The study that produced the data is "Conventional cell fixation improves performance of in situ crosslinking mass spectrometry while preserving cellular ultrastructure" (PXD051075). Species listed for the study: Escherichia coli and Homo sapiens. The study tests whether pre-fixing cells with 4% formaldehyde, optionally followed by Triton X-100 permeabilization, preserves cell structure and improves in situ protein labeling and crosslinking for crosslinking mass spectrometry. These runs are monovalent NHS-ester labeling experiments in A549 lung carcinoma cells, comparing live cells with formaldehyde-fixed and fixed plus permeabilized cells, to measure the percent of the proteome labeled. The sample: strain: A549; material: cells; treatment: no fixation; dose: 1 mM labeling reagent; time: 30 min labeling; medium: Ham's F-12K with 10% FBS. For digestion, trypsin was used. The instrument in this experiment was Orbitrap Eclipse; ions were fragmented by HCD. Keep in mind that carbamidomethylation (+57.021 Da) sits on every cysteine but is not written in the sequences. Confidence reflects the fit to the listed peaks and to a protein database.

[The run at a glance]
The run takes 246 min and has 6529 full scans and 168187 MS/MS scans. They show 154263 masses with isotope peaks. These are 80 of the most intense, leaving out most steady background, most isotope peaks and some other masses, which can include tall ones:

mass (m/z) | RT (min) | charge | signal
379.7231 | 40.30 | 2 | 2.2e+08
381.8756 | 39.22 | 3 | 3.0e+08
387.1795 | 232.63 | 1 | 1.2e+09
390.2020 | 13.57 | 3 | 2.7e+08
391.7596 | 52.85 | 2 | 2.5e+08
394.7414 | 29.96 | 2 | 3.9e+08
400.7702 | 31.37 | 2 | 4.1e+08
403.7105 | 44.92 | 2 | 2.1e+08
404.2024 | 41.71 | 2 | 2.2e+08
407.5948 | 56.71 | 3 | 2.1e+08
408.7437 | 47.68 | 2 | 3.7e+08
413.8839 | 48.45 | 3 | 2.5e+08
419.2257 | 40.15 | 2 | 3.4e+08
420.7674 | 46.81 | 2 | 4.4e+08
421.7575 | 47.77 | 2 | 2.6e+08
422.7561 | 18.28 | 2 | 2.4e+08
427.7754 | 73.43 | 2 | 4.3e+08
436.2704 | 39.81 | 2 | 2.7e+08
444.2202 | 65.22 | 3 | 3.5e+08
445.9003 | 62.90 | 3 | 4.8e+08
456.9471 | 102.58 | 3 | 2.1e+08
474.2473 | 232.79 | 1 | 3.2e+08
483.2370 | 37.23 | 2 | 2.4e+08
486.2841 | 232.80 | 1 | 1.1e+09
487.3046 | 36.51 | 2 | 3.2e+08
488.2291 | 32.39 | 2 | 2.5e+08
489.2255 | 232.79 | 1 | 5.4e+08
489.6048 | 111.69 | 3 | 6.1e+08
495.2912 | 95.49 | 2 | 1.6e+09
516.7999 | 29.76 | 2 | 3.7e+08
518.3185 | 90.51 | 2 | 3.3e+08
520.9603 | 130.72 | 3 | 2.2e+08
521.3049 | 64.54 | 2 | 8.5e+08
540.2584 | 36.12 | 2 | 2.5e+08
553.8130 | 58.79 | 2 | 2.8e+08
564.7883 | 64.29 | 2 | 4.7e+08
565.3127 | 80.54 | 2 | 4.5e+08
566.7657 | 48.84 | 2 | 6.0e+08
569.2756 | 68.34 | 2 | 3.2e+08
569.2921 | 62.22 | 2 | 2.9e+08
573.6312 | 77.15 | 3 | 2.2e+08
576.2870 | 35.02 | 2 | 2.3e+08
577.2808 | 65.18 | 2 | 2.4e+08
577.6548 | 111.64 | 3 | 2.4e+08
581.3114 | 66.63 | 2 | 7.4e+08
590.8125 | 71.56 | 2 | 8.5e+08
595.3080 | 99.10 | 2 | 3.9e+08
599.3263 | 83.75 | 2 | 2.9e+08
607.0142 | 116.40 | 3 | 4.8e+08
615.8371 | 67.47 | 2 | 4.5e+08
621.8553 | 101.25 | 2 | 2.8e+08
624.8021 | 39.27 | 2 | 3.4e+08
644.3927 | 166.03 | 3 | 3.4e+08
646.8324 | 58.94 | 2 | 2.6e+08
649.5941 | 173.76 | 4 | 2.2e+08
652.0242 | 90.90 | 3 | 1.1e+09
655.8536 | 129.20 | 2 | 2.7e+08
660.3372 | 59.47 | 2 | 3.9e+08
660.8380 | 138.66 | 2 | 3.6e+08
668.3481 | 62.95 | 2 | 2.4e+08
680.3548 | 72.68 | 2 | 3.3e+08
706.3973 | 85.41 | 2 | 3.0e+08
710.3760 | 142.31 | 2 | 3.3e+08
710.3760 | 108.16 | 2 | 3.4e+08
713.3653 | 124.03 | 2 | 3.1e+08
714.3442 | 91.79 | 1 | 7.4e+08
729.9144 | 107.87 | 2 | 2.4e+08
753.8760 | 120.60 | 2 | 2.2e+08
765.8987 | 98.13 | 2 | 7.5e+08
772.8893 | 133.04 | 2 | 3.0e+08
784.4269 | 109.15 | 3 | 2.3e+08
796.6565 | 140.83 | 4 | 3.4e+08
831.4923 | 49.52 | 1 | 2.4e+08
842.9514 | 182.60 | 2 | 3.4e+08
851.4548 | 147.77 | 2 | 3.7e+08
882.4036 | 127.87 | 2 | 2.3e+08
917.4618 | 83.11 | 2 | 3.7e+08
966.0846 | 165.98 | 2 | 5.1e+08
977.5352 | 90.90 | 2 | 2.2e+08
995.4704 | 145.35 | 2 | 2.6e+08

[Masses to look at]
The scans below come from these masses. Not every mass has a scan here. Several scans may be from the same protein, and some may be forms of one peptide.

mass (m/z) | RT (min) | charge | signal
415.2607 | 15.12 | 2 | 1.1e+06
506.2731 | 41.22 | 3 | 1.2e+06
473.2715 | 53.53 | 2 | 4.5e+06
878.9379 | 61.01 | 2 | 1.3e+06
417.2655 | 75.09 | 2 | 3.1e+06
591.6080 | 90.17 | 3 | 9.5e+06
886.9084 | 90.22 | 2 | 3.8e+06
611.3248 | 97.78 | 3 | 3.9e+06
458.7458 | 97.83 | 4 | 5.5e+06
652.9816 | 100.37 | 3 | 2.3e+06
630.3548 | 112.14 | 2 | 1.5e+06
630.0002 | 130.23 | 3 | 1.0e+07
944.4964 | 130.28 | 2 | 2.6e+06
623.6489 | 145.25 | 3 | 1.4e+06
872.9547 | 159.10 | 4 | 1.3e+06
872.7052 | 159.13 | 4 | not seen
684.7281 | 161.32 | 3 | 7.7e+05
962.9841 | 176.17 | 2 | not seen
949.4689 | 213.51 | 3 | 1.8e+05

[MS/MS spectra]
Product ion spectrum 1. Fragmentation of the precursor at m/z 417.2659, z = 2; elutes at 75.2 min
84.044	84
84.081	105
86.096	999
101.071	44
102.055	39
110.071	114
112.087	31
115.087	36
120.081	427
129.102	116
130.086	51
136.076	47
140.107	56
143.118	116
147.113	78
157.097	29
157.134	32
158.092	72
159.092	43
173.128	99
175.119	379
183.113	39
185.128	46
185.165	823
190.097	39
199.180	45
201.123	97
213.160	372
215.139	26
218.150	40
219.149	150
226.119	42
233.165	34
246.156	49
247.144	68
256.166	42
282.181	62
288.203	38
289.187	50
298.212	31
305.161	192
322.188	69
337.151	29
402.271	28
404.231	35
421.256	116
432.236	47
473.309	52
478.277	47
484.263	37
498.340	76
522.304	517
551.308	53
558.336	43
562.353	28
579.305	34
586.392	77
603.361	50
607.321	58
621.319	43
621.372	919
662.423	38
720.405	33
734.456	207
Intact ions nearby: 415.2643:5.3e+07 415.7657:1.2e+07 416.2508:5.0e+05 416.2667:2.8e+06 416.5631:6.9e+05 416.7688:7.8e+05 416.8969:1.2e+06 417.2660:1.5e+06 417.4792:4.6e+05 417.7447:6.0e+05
Fragment matches:
  86.096 Imm-L/I
  621.372 y5
  185.165 a2
  522.304 y4
  120.081 Imm-F
  175.119 y1
  213.160 b2
  734.456 y6
  305.161 y2-NH3
  421.256 y3
  173.128 internal VT-CO
  201.123 internal VT
  158.092 y1-NH3
  322.188 y2
  603.361 y5-H2O
  183.113 internal VT-H2O
  404.231 y3-NH3
  112.087 Imm-R-NH3
Top hit: VLVTVFR (95%)
Apparently also in the isolation window: VFLALAAK (2+, m/z 416.77): y1 147.113, y2 218.150, b2 247.144, y3 289.187, y4 402.271, y5 473.309, y6 586.392

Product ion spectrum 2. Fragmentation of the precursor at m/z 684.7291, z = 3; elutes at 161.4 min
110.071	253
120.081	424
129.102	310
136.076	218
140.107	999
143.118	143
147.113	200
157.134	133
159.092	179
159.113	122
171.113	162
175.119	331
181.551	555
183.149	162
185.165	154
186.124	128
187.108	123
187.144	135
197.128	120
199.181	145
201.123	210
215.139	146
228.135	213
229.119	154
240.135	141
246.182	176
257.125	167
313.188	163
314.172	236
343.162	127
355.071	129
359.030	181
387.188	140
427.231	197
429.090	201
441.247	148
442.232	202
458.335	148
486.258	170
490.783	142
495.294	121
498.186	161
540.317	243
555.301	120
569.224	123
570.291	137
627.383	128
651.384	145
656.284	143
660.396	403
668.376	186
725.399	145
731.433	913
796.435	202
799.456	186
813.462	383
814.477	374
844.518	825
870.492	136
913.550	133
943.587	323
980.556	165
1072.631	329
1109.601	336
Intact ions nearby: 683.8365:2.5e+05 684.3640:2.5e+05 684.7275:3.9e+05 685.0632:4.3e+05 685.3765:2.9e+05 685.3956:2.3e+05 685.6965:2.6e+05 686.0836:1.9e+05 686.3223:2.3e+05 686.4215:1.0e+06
Fragment matches:
  731.433 y7
  844.518 y8
  660.396 y6
  1109.601 b11
  1072.631 y10
  943.587 y9
  129.102 y1-H2O
  540.317 b6
  314.172 internal K[+56.0262]E
  228.135 b3
  201.123 internal EV-CO
  442.232 internal GAK[+56.0262]E
  796.435 b9
  147.113 y1
  427.231 b5
  668.376 b7
  246.182 y2
  257.125 internal GAQ
  980.556 b10
  313.188 internal AQI
  171.113 b2
  229.119 internal EV
  458.335 y4
  441.247 internal AQIQ
  725.399 b8
  143.118 a2
  490.783 b10(2+)
  387.188 internal LASD
  555.301 b11(2+)
Top hit: VAGAQIQGAK[+56.0262]EVLASDLVVK (90%)

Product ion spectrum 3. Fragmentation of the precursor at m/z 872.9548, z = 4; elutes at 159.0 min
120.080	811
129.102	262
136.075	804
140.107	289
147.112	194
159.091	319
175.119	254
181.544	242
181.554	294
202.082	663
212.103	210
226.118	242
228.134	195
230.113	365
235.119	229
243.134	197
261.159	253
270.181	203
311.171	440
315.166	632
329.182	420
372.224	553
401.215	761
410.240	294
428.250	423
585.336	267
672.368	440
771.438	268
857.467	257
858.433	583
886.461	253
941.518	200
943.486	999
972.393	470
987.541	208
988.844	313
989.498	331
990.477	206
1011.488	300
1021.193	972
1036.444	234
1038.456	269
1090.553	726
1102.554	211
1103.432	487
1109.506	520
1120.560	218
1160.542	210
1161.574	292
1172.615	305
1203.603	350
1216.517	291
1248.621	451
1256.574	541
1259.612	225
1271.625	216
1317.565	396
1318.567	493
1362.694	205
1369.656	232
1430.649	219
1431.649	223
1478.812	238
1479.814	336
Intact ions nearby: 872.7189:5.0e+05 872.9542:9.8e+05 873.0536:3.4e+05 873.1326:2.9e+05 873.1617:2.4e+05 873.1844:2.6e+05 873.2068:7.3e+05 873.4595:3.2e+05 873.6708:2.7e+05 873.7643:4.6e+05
Fragment matches:
  1021.193 y26(3+)
  120.080 Imm-F
  136.075 Imm-Y
  372.224 y3
  1256.574 b11-H2O
  311.171 b3-H2O
  428.250 b4
  329.182 b3
  230.113 b2
  1479.814 y13
  988.844 y25(3+)
  410.240 b4-H2O
  129.102 y1-H2O
  857.467 y15(2+)
  212.103 b2-H2O
  987.541 y17(2+)
  941.518 y8
  147.112 y1
Top hit: QTVVPPPMCTYQLLFPHPVN[+0.9840]QVTFLAHPQK (55%); or QTVVPPPMCTYQLLFPHPVNQVTFLAHPQK selected as M+1 (25%); or QTVVPPPMCTYQLLFPHPVNQ[+0.9840]VTFLAHPQK (5%)

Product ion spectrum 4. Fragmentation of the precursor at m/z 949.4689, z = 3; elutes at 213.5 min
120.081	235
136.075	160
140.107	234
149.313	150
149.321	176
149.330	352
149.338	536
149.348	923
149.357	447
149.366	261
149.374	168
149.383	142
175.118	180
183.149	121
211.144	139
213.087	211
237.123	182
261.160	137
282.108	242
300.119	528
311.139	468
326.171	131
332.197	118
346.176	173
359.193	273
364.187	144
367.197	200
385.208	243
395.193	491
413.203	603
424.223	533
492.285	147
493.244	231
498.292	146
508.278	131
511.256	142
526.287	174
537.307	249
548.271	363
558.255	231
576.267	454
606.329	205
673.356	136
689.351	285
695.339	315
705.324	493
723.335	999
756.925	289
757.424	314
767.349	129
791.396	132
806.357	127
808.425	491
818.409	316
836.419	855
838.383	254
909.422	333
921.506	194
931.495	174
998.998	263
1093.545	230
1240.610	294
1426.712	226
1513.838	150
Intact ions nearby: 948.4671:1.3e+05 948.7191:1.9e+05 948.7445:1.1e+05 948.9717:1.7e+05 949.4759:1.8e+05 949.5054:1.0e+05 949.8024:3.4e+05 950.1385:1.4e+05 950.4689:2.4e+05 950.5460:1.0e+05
Fragment matches:
  909.422 y7
  1240.610 y9
  838.383 y6
  120.081 Imm-F
  1093.545 y8
  1426.712 y11
  237.123 a2
  175.118 y1
  136.075 Imm-Y
  767.349 y5
  806.357 b7-H2O
Top hit: TYTDELTPIESAVSVFK[+56.0262]AANWYER (40%)

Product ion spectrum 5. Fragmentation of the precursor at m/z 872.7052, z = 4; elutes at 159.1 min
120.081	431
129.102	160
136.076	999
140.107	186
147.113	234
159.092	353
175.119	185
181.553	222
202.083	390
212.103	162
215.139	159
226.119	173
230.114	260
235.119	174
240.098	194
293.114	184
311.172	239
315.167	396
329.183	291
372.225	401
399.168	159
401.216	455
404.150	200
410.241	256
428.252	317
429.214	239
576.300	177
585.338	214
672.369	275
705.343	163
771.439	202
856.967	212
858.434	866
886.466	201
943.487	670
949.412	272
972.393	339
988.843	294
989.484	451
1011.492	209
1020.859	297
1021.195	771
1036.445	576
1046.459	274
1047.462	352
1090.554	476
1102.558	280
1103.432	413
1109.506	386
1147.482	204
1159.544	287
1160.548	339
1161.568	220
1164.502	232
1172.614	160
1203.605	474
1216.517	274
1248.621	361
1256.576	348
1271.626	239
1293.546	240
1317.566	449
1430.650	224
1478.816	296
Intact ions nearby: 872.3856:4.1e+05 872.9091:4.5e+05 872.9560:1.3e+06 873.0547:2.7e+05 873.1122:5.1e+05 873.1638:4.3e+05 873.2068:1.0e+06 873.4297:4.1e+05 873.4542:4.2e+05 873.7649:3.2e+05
Fragment matches:
  136.076 Imm-Y
  1021.195 y26(3+) iso1
  120.081 Imm-F
  372.225 y3
  1256.576 b11-H2O
  428.252 b4
  1020.859 y26(3+)
  1478.816 y13
  329.183 b3
  230.114 b2
  410.241 b4-H2O
  311.172 b3-H2O
  147.113 y1
  856.967 y15(2+)
  212.103 b2-H2O
  129.102 y1-H2O
Top hit: QTVVPPPMCTYQLLFPHPVNQVTFLAHPQK (60%)
Apparently also in the isolation window: SPWNFLGDELYEQSDEEQDSVK (3+, m/z 872.39): y5 576.300, y6 705.343, y8 949.412, y9 1036.445, b9 1046.459, b10 1159.544, y10 1164.502, y11 1293.546

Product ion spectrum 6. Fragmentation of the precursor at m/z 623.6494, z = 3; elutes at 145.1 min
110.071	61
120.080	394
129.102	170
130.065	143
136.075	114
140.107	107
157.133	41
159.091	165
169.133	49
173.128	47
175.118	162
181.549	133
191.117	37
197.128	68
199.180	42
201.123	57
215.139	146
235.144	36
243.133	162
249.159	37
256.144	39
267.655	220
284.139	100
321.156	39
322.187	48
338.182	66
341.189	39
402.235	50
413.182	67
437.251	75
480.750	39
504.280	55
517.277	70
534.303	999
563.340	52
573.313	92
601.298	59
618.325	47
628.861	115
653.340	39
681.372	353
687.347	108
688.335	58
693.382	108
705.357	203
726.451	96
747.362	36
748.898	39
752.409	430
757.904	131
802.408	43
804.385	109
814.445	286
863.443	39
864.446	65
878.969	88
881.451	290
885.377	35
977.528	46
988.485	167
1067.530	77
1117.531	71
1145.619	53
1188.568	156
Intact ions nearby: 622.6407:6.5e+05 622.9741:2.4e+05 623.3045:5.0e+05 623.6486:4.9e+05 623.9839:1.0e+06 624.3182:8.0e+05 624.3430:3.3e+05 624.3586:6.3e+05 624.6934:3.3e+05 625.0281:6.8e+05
Fragment matches:
  534.303 y4
  752.409 y6
  120.080 Imm-F
  681.372 y5
  881.451 y7
  267.655 y4(2+)
  705.357 b6
  988.485 b8
  159.091 Imm-W
  175.118 y1
  1188.568 b10
  136.075 Imm-Y
  687.347 b6-H2O
  284.139 internal PW
  1067.530 y8
  437.251 y3
  1117.531 b9
  517.277 y4-NH3
  197.128 internal PV
  413.182 internal PWE
  338.182 y2
  601.298 b5-NH3
  688.335 b6-NH3
  504.280 b4
  169.133 internal PV-CO
  618.325 b5
  802.408 b7
  863.443 y7-H2O
  321.156 y2-NH3
  256.144 internal PW-CO
  341.189 y5(2+)
Top hit: KFDLNSPWEAFPVYR (99%)

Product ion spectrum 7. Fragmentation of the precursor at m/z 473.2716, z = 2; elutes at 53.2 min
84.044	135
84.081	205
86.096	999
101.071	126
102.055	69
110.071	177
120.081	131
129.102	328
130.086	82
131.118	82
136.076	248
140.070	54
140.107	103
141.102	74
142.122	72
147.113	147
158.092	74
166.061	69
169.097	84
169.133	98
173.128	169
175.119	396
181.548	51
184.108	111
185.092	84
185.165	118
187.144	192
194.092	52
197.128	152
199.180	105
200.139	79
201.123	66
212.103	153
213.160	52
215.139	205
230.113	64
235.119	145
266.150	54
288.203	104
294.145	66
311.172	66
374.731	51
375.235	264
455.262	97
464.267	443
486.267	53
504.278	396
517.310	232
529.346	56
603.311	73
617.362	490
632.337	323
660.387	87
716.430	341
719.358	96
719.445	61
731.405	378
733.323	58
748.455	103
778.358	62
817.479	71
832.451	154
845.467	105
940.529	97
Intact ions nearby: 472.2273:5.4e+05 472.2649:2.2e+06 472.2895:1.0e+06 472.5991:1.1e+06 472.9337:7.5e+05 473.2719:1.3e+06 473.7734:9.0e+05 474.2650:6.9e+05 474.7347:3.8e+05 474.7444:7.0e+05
Fragment matches:
  86.096 Imm-L/I
  617.362 y5
  464.267 prec-H2O(2+)
  504.278 y4
  175.119 y1
  716.430 y6
  375.235 y3
  173.128 internal TV-CO
  212.103 b2-H2O
  84.044 Imm-E-H2O
  101.071 a1
  185.165 internal VL-CO
  288.203 y2
  158.092 y1-NH3
  817.479 y7
  102.055 Imm-E
  311.172 b3-H2O
  201.123 internal TV
  230.113 b2
  486.267 y4-H2O
  213.160 internal VL
Top hit: QTVLESIR (90%)

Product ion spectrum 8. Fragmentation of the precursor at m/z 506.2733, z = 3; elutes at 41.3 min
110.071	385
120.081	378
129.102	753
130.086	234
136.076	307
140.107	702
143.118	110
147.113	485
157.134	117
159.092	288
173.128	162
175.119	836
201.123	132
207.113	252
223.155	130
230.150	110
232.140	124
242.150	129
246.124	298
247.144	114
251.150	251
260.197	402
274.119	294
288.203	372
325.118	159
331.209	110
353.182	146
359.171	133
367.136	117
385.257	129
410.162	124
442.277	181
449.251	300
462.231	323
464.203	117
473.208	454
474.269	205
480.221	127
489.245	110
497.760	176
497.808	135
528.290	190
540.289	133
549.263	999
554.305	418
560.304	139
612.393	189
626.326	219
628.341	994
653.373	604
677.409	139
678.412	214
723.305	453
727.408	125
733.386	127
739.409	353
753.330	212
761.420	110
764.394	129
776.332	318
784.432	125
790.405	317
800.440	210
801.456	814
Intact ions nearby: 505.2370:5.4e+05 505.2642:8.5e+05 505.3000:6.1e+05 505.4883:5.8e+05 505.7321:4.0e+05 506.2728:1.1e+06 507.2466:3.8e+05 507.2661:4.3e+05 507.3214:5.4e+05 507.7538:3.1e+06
Fragment matches:
  549.263 y5
  628.341 b6
  175.119 y1
  462.231 y4
  790.405 y7
  442.277 b4
  733.386 y6
  727.408 b7
  784.432 b8
Top hit: TRLAADVGK[+56.0262]SGTER (90%)

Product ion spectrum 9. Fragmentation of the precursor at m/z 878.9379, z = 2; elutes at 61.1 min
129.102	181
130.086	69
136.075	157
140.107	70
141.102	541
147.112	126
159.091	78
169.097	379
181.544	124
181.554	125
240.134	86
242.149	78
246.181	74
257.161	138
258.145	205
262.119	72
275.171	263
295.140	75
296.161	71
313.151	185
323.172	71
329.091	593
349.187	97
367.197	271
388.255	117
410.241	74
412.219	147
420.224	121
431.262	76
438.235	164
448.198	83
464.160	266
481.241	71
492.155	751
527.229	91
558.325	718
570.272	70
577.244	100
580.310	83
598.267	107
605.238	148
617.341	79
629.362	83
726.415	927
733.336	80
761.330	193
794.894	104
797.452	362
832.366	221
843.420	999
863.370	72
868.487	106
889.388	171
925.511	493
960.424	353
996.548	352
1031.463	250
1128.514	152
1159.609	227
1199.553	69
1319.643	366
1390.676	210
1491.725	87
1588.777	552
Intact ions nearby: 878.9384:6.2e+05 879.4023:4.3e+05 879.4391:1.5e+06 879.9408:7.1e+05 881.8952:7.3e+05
Fragment matches:
  843.420 y17(2+)
  726.415 y7
  558.325 y5
  1588.777 y16
  141.102 a2
  925.511 y10
  169.097 b2
  1319.643 y13
  797.452 y8
  960.424 b10
  996.548 y11
  367.197 b4
  1031.463 b11
  1159.609 y12
  832.366 b8
  1390.676 y14
  761.330 b7
  313.151 internal PSQ
  129.102 y1-H2O
  889.388 b9
  438.235 b5
  136.075 Imm-Y
  1128.514 b12
  412.219 internal PSQV
  147.112 y1
  420.224 b5-H2O
  598.267 b6
  868.487 y9
  794.894 y16(2+)
  349.187 b4-H2O
  527.229 internal PPTAC
  1491.725 y15
  240.134 internal AAP
  580.310 y12(2+)
  629.362 y6
  733.336 a7
  295.140 internal PSQ-H2O
  246.181 y2
  410.241 a5
  296.161 internal PPT
  481.241 internal PAPSQ
  570.272 a6
  1199.553 b13
  130.086 y1-NH3
Top hit: APPTACYAGAAPAPSQVK (99%)

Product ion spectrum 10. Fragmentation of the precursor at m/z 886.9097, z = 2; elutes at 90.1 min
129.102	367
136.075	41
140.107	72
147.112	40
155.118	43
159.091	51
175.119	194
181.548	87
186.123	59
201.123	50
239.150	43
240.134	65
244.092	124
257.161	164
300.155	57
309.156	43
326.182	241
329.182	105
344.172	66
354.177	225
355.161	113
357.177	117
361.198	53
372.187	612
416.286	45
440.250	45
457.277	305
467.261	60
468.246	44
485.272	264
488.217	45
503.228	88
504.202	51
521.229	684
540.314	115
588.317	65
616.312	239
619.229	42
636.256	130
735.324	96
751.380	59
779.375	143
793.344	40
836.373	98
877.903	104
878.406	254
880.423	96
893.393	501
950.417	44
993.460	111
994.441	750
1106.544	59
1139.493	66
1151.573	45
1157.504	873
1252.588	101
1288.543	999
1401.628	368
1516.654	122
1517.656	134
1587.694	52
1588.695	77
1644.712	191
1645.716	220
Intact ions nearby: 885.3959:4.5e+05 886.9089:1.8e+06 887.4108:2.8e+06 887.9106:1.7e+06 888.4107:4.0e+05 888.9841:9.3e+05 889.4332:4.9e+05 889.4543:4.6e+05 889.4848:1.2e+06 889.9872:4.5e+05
Fragment matches:
  1288.543 y10
  1157.504 y9
  994.441 y8
  521.229 y3
  372.187 b4
  893.393 y7
  1401.628 y11
  457.277 a5
  485.272 b5
  616.312 b6
  354.177 b4-H2O
  1645.716 y14 iso1
  175.119 y1
  1644.712 y14
  257.161 b3
  779.375 b7
  1517.656 y12 iso1
  636.256 y4
  244.092 internal GAD
  1516.654 y12
  357.177 internal GADI
  355.161 b4-NH3
  877.903 prec-H2O(2+)
  1252.588 b12
  836.373 y6
  880.423 b8
  735.324 y5
  1588.695 y13 iso1
  344.172 y2-NH3
  1139.493 y9-H2O
  240.134 b3-NH3
  588.317 a6
  467.261 b5-H2O
  751.380 a7
  186.123 b2
  300.155 internal ADI
  361.198 y2
  1587.694 y13
  159.091 Imm-W
  504.202 y3-NH3
  201.123 internal TV
  468.246 b5-NH3
  239.150 b3-H2O
  619.229 y4-NH3
  136.075 Imm-Y
Top hit: KGADIMYTGTVDCWR (99%)

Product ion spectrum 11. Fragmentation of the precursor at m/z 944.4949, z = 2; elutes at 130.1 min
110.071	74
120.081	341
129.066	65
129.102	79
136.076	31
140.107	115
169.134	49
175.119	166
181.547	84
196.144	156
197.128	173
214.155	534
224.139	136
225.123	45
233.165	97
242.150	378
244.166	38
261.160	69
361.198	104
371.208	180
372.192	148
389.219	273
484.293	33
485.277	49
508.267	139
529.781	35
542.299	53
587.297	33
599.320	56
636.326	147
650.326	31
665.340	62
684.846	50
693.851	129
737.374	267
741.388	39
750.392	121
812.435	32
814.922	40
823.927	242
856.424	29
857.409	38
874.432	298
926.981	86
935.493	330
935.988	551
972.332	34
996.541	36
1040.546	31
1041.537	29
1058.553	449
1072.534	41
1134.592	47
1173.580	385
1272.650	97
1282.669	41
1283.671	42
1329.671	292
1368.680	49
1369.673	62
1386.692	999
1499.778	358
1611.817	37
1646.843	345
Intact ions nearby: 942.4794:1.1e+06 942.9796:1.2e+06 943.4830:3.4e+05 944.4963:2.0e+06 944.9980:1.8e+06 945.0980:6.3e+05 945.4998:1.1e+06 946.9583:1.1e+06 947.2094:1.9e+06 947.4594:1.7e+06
Fragment matches:
  1386.692 y11
  935.988 prec-NH3(2+)
  214.155 a2
  1058.553 y7
  1173.580 y8
  242.150 b2
  1499.778 y12
  1646.843 y13
  120.081 Imm-F
  935.493 prec-H2O(2+)
  874.432 y6
  1329.671 y10
  389.219 b3
  737.374 y5
  823.927 y13(2+)
  371.208 b3-H2O
  175.119 y1
  372.192 b3-NH3
  636.326 y4
  508.267 y3
  224.139 b2-H2O
  693.851 y11(2+)
  750.392 y12(2+)
  361.198 y2
  1272.650 y9
  233.165 internal IF-CO
  110.071 Imm-H
  261.160 internal IF
  665.340 y10(2+)
  1369.673 y11-NH3
  599.320 b6-NH3
  542.299 b5-NH3
  684.846 y11-H2O(2+)
  1368.680 y11-H2O
  485.277 b4-NH3
  1134.592 b10-NH3
  225.123 b2-NH3
  814.922 y13-H2O(2+)
  741.388 y12-H2O(2+)
  857.409 y6-NH3
  529.781 y7(2+)
  484.293 b4-H2O
  587.297 y8(2+)
  812.435 b8-H2O
  1040.546 y7-H2O
  856.424 y6-H2O
  1041.537 y7-NH3
Top hit: QIFLGGVDK[+56.0262]HTQFWR (90%)

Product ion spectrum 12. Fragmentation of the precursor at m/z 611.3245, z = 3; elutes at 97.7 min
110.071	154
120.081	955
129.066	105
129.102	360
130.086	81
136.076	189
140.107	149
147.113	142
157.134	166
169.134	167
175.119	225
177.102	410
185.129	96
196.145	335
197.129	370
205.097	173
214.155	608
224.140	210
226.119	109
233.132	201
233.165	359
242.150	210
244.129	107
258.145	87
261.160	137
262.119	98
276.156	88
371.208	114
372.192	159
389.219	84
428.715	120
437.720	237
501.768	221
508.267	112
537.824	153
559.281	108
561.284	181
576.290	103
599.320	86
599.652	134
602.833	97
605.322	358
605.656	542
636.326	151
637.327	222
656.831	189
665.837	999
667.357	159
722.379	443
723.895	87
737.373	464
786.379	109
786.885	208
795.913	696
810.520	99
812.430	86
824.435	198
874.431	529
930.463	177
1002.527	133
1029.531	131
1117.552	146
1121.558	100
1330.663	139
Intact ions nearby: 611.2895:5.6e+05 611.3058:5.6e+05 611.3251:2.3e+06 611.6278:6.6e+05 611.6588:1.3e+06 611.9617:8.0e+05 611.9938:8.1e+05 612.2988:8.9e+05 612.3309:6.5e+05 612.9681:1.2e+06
Relative to scan 11, this peptide measures about 56.02 Da lighter. Recurring here: that scan's b2, b3, y1, y3, y4, y5 and y6. Shifted by that mass, divided by the ion's charge: that scan's y7 to 1002.527, y7(2+) to 501.768, y8 to 1117.552, y8(2+) to 559.281, y10(2+) to 637.327.
Fragment matches:
  665.837 y11(2+)
  120.081 Imm-F
  795.913 y13(2+)
  214.155 a2
  605.656 prec-NH3(3+)
  874.431 y6
  737.373 y5
  722.379 y12(2+)
  233.165 internal IF-CO
  605.322 prec-H2O(3+)
  437.720 y6(2+)
  175.119 y1
  637.327 y10(2+)
  501.768 y7(2+)
  242.150 b2
  224.140 b2-H2O
  656.831 y11-H2O(2+)
  372.192 b3-NH3
  110.071 Imm-H
  636.326 y4
  1117.552 y8
  1330.663 y11
  261.160 internal IF
  1002.527 y7
  428.715 y6-H2O(2+)
  371.208 b3-H2O
  508.267 y3
  559.281 y8(2+)
  244.129 internal DK
  599.320 b6-NH3
  812.430 b8-H2O
  389.219 b3
Top hit: QIFLGGVDKHTQFWR (99%)

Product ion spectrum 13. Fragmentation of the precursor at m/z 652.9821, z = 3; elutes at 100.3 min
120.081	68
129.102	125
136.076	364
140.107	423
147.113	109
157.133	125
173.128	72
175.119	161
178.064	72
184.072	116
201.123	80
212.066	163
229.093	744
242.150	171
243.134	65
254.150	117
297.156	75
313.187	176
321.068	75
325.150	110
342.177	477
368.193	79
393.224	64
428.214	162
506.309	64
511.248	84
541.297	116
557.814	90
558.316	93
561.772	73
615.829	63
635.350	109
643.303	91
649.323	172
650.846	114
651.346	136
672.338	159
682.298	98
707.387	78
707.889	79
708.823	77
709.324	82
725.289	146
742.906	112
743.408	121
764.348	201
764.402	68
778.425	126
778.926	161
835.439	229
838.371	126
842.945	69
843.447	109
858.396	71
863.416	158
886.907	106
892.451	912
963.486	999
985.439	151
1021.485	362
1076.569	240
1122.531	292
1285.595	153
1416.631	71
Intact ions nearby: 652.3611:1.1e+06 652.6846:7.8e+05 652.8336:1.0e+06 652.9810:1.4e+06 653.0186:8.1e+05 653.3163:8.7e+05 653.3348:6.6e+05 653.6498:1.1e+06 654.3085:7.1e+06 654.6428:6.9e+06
Fragment matches:
  136.076 Imm-Y
  1021.485 y8
  1122.531 y9
  764.348 y5
  313.187 b3
  649.323 y4
  242.150 b2
  428.214 b4
  672.338 b6
  863.416 y6
  1285.595 y10
  157.133 a1
  129.102 y1-H2O
  541.297 b5
  147.113 y1
  886.907 y15(2+)
  643.303 y10(2+)
  511.248 y8(2+)
  709.324 y11(2+) iso1
  708.823 y11(2+)
  561.772 y9(2+)
  858.396 y14(2+)
  1416.631 y11
Top hit: K[+56.0262]GADIMYTGTVDCWRK (90%)

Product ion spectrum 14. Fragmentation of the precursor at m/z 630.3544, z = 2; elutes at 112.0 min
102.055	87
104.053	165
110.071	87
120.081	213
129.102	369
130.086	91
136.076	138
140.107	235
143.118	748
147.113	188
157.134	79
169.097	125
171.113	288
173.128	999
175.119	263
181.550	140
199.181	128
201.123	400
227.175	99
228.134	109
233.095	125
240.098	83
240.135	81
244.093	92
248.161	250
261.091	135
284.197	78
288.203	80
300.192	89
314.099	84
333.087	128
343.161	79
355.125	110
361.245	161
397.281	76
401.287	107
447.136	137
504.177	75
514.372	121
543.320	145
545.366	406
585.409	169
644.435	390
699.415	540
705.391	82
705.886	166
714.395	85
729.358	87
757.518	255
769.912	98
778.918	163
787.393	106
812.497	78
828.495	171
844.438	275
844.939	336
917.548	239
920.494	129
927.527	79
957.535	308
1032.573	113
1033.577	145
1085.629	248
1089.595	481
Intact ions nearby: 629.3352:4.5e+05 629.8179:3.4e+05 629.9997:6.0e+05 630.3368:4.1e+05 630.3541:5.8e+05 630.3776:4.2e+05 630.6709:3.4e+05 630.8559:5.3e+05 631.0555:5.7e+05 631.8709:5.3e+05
Fragment matches:
  143.118 a2
  1089.595 y9
  545.366 y4
  644.435 y5
  129.102 y1-H2O
  171.113 b2
  757.518 y6
  248.161 y2
  917.548 y7
  147.113 y1
  361.245 y3
  1033.577 y8 iso1
  333.087 internal GDC
  1032.573 y8
  228.134 b3
  130.086 y1-NH3
  343.161 b4
  397.281 internal LVK[+56.0262]
Top hit: GLGDCLVK[+56.0262]ITK (90%)

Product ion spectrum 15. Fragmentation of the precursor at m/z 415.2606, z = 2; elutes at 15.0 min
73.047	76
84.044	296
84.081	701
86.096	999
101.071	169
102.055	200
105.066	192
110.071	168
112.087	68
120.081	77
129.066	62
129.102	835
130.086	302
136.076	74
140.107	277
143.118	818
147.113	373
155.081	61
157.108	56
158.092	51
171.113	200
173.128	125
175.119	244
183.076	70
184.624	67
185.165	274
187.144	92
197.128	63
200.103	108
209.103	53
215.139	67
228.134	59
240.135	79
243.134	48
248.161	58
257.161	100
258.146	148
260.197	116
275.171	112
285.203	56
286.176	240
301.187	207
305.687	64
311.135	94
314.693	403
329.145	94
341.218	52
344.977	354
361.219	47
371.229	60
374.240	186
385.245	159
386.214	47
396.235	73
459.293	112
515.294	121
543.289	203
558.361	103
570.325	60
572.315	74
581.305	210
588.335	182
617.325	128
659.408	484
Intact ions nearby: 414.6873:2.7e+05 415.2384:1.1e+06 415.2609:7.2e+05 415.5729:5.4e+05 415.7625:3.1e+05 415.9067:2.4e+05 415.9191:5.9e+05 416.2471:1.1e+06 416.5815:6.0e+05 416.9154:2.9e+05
Fragment matches:
  86.096 Imm-L/I
  129.102 y1-H2O
  84.081 Imm-K-NH3
  147.113 y1
  130.086 y1-NH3
  374.240 y3
  588.335 y5
  260.197 y2
  570.325 b5
Top hit: KIVDNLK (30%); or VAGLLTQK (20%); or KEIQALK (10%); or KLEQALK (10%)
The fragments do not clearly separate these candidates.

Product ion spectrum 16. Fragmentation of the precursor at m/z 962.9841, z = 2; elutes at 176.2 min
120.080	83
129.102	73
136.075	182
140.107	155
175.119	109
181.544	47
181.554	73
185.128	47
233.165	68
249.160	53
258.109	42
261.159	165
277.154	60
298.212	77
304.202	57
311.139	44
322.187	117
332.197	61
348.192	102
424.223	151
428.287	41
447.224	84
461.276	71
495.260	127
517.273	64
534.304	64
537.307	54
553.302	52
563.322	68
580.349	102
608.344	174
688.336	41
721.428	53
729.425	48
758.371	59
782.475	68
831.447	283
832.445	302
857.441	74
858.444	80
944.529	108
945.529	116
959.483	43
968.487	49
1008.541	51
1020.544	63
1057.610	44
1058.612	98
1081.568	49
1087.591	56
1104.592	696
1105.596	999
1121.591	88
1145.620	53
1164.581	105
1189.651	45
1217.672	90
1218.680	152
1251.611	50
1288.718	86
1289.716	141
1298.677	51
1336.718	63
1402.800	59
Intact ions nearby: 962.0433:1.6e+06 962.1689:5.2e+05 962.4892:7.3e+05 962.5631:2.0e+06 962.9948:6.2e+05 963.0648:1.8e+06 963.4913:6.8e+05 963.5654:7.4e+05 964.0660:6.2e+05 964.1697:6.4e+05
Fragment matches:
  136.075 Imm-Y
  175.119 y1
  1164.581 y9
  447.224 b3
  120.080 Imm-F
  534.304 y4
  517.273 y4-NH3
  332.197 b2
  304.202 a2
  1251.611 y10
Top hit: K[+56.0262]FDLNSPWEAFPVYR (40%)

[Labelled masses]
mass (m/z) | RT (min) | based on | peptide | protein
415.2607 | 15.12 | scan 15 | KIVDNLK (only a guess) | -
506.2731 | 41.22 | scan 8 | TRLAADVGK[+56.0262]SGTER | SLC25A6
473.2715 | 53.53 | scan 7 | QTVLESIR | -
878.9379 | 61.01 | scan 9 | APPTACYAGAAPAPSQVK | CEBPB
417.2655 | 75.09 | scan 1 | VLVTVFR | ELP1
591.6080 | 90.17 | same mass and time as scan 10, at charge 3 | KGADIMYTGTVDCWR | SLC25A6 (or a close relative)
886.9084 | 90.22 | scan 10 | KGADIMYTGTVDCWR | SLC25A6 (or a close relative)
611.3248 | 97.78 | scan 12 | QIFLGGVDKHTQFWR | SLC25A6
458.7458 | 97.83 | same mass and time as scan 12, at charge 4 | QIFLGGVDKHTQFWR | SLC25A6
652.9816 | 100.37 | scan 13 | K[+56.0262]GADIMYTGTVDCWRK | SLC25A6 (or a close relative)
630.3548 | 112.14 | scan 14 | GLGDCLVK[+56.0262]ITK | SLC25A6
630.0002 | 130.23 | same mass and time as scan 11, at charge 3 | QIFLGGVDK[+56.0262]HTQFWR | SLC25A6
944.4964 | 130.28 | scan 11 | QIFLGGVDK[+56.0262]HTQFWR | SLC25A6
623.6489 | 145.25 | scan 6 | KFDLNSPWEAFPVYR | NDUFS3
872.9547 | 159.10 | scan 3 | QTVVPPPMCTYQLLFPHPVN[+0.9840]QVTFLAHPQK (modification uncertain) | ELP1
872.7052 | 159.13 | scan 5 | QTVVPPPMCTYQLLFPHPVNQVTFLAHPQK (uncertain) | ELP1, if the peptide is right
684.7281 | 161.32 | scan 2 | VAGAQIQGAK[+56.0262]EVLASDLVVK | NNT
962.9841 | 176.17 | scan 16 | K[+56.0262]FDLNSPWEAFPVYR (only a guess) | NDUFS3, if the peptide is right
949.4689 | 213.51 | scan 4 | TYTDELTPIESAVSVFK[+56.0262]AANWYER (only a guess) | NDUFS3, if the peptide is right

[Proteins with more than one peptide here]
- Scans 1 and 3: 2 peptides of Elongator complex protein 1 (ELP1, O95163). These scans cover residues 399-435 of its 1332 residues. Scan 5 may belong here too.
- Scans 8, 10, 11, 12, 13 and 14: 5 peptides of ADP/ATP translocase 3 (SLC25A6, P12236). These scans cover residues 97-111, 139-152, 156-166 and 245-260 of its 298 residues. 2 of the peptides could also come from a close relative.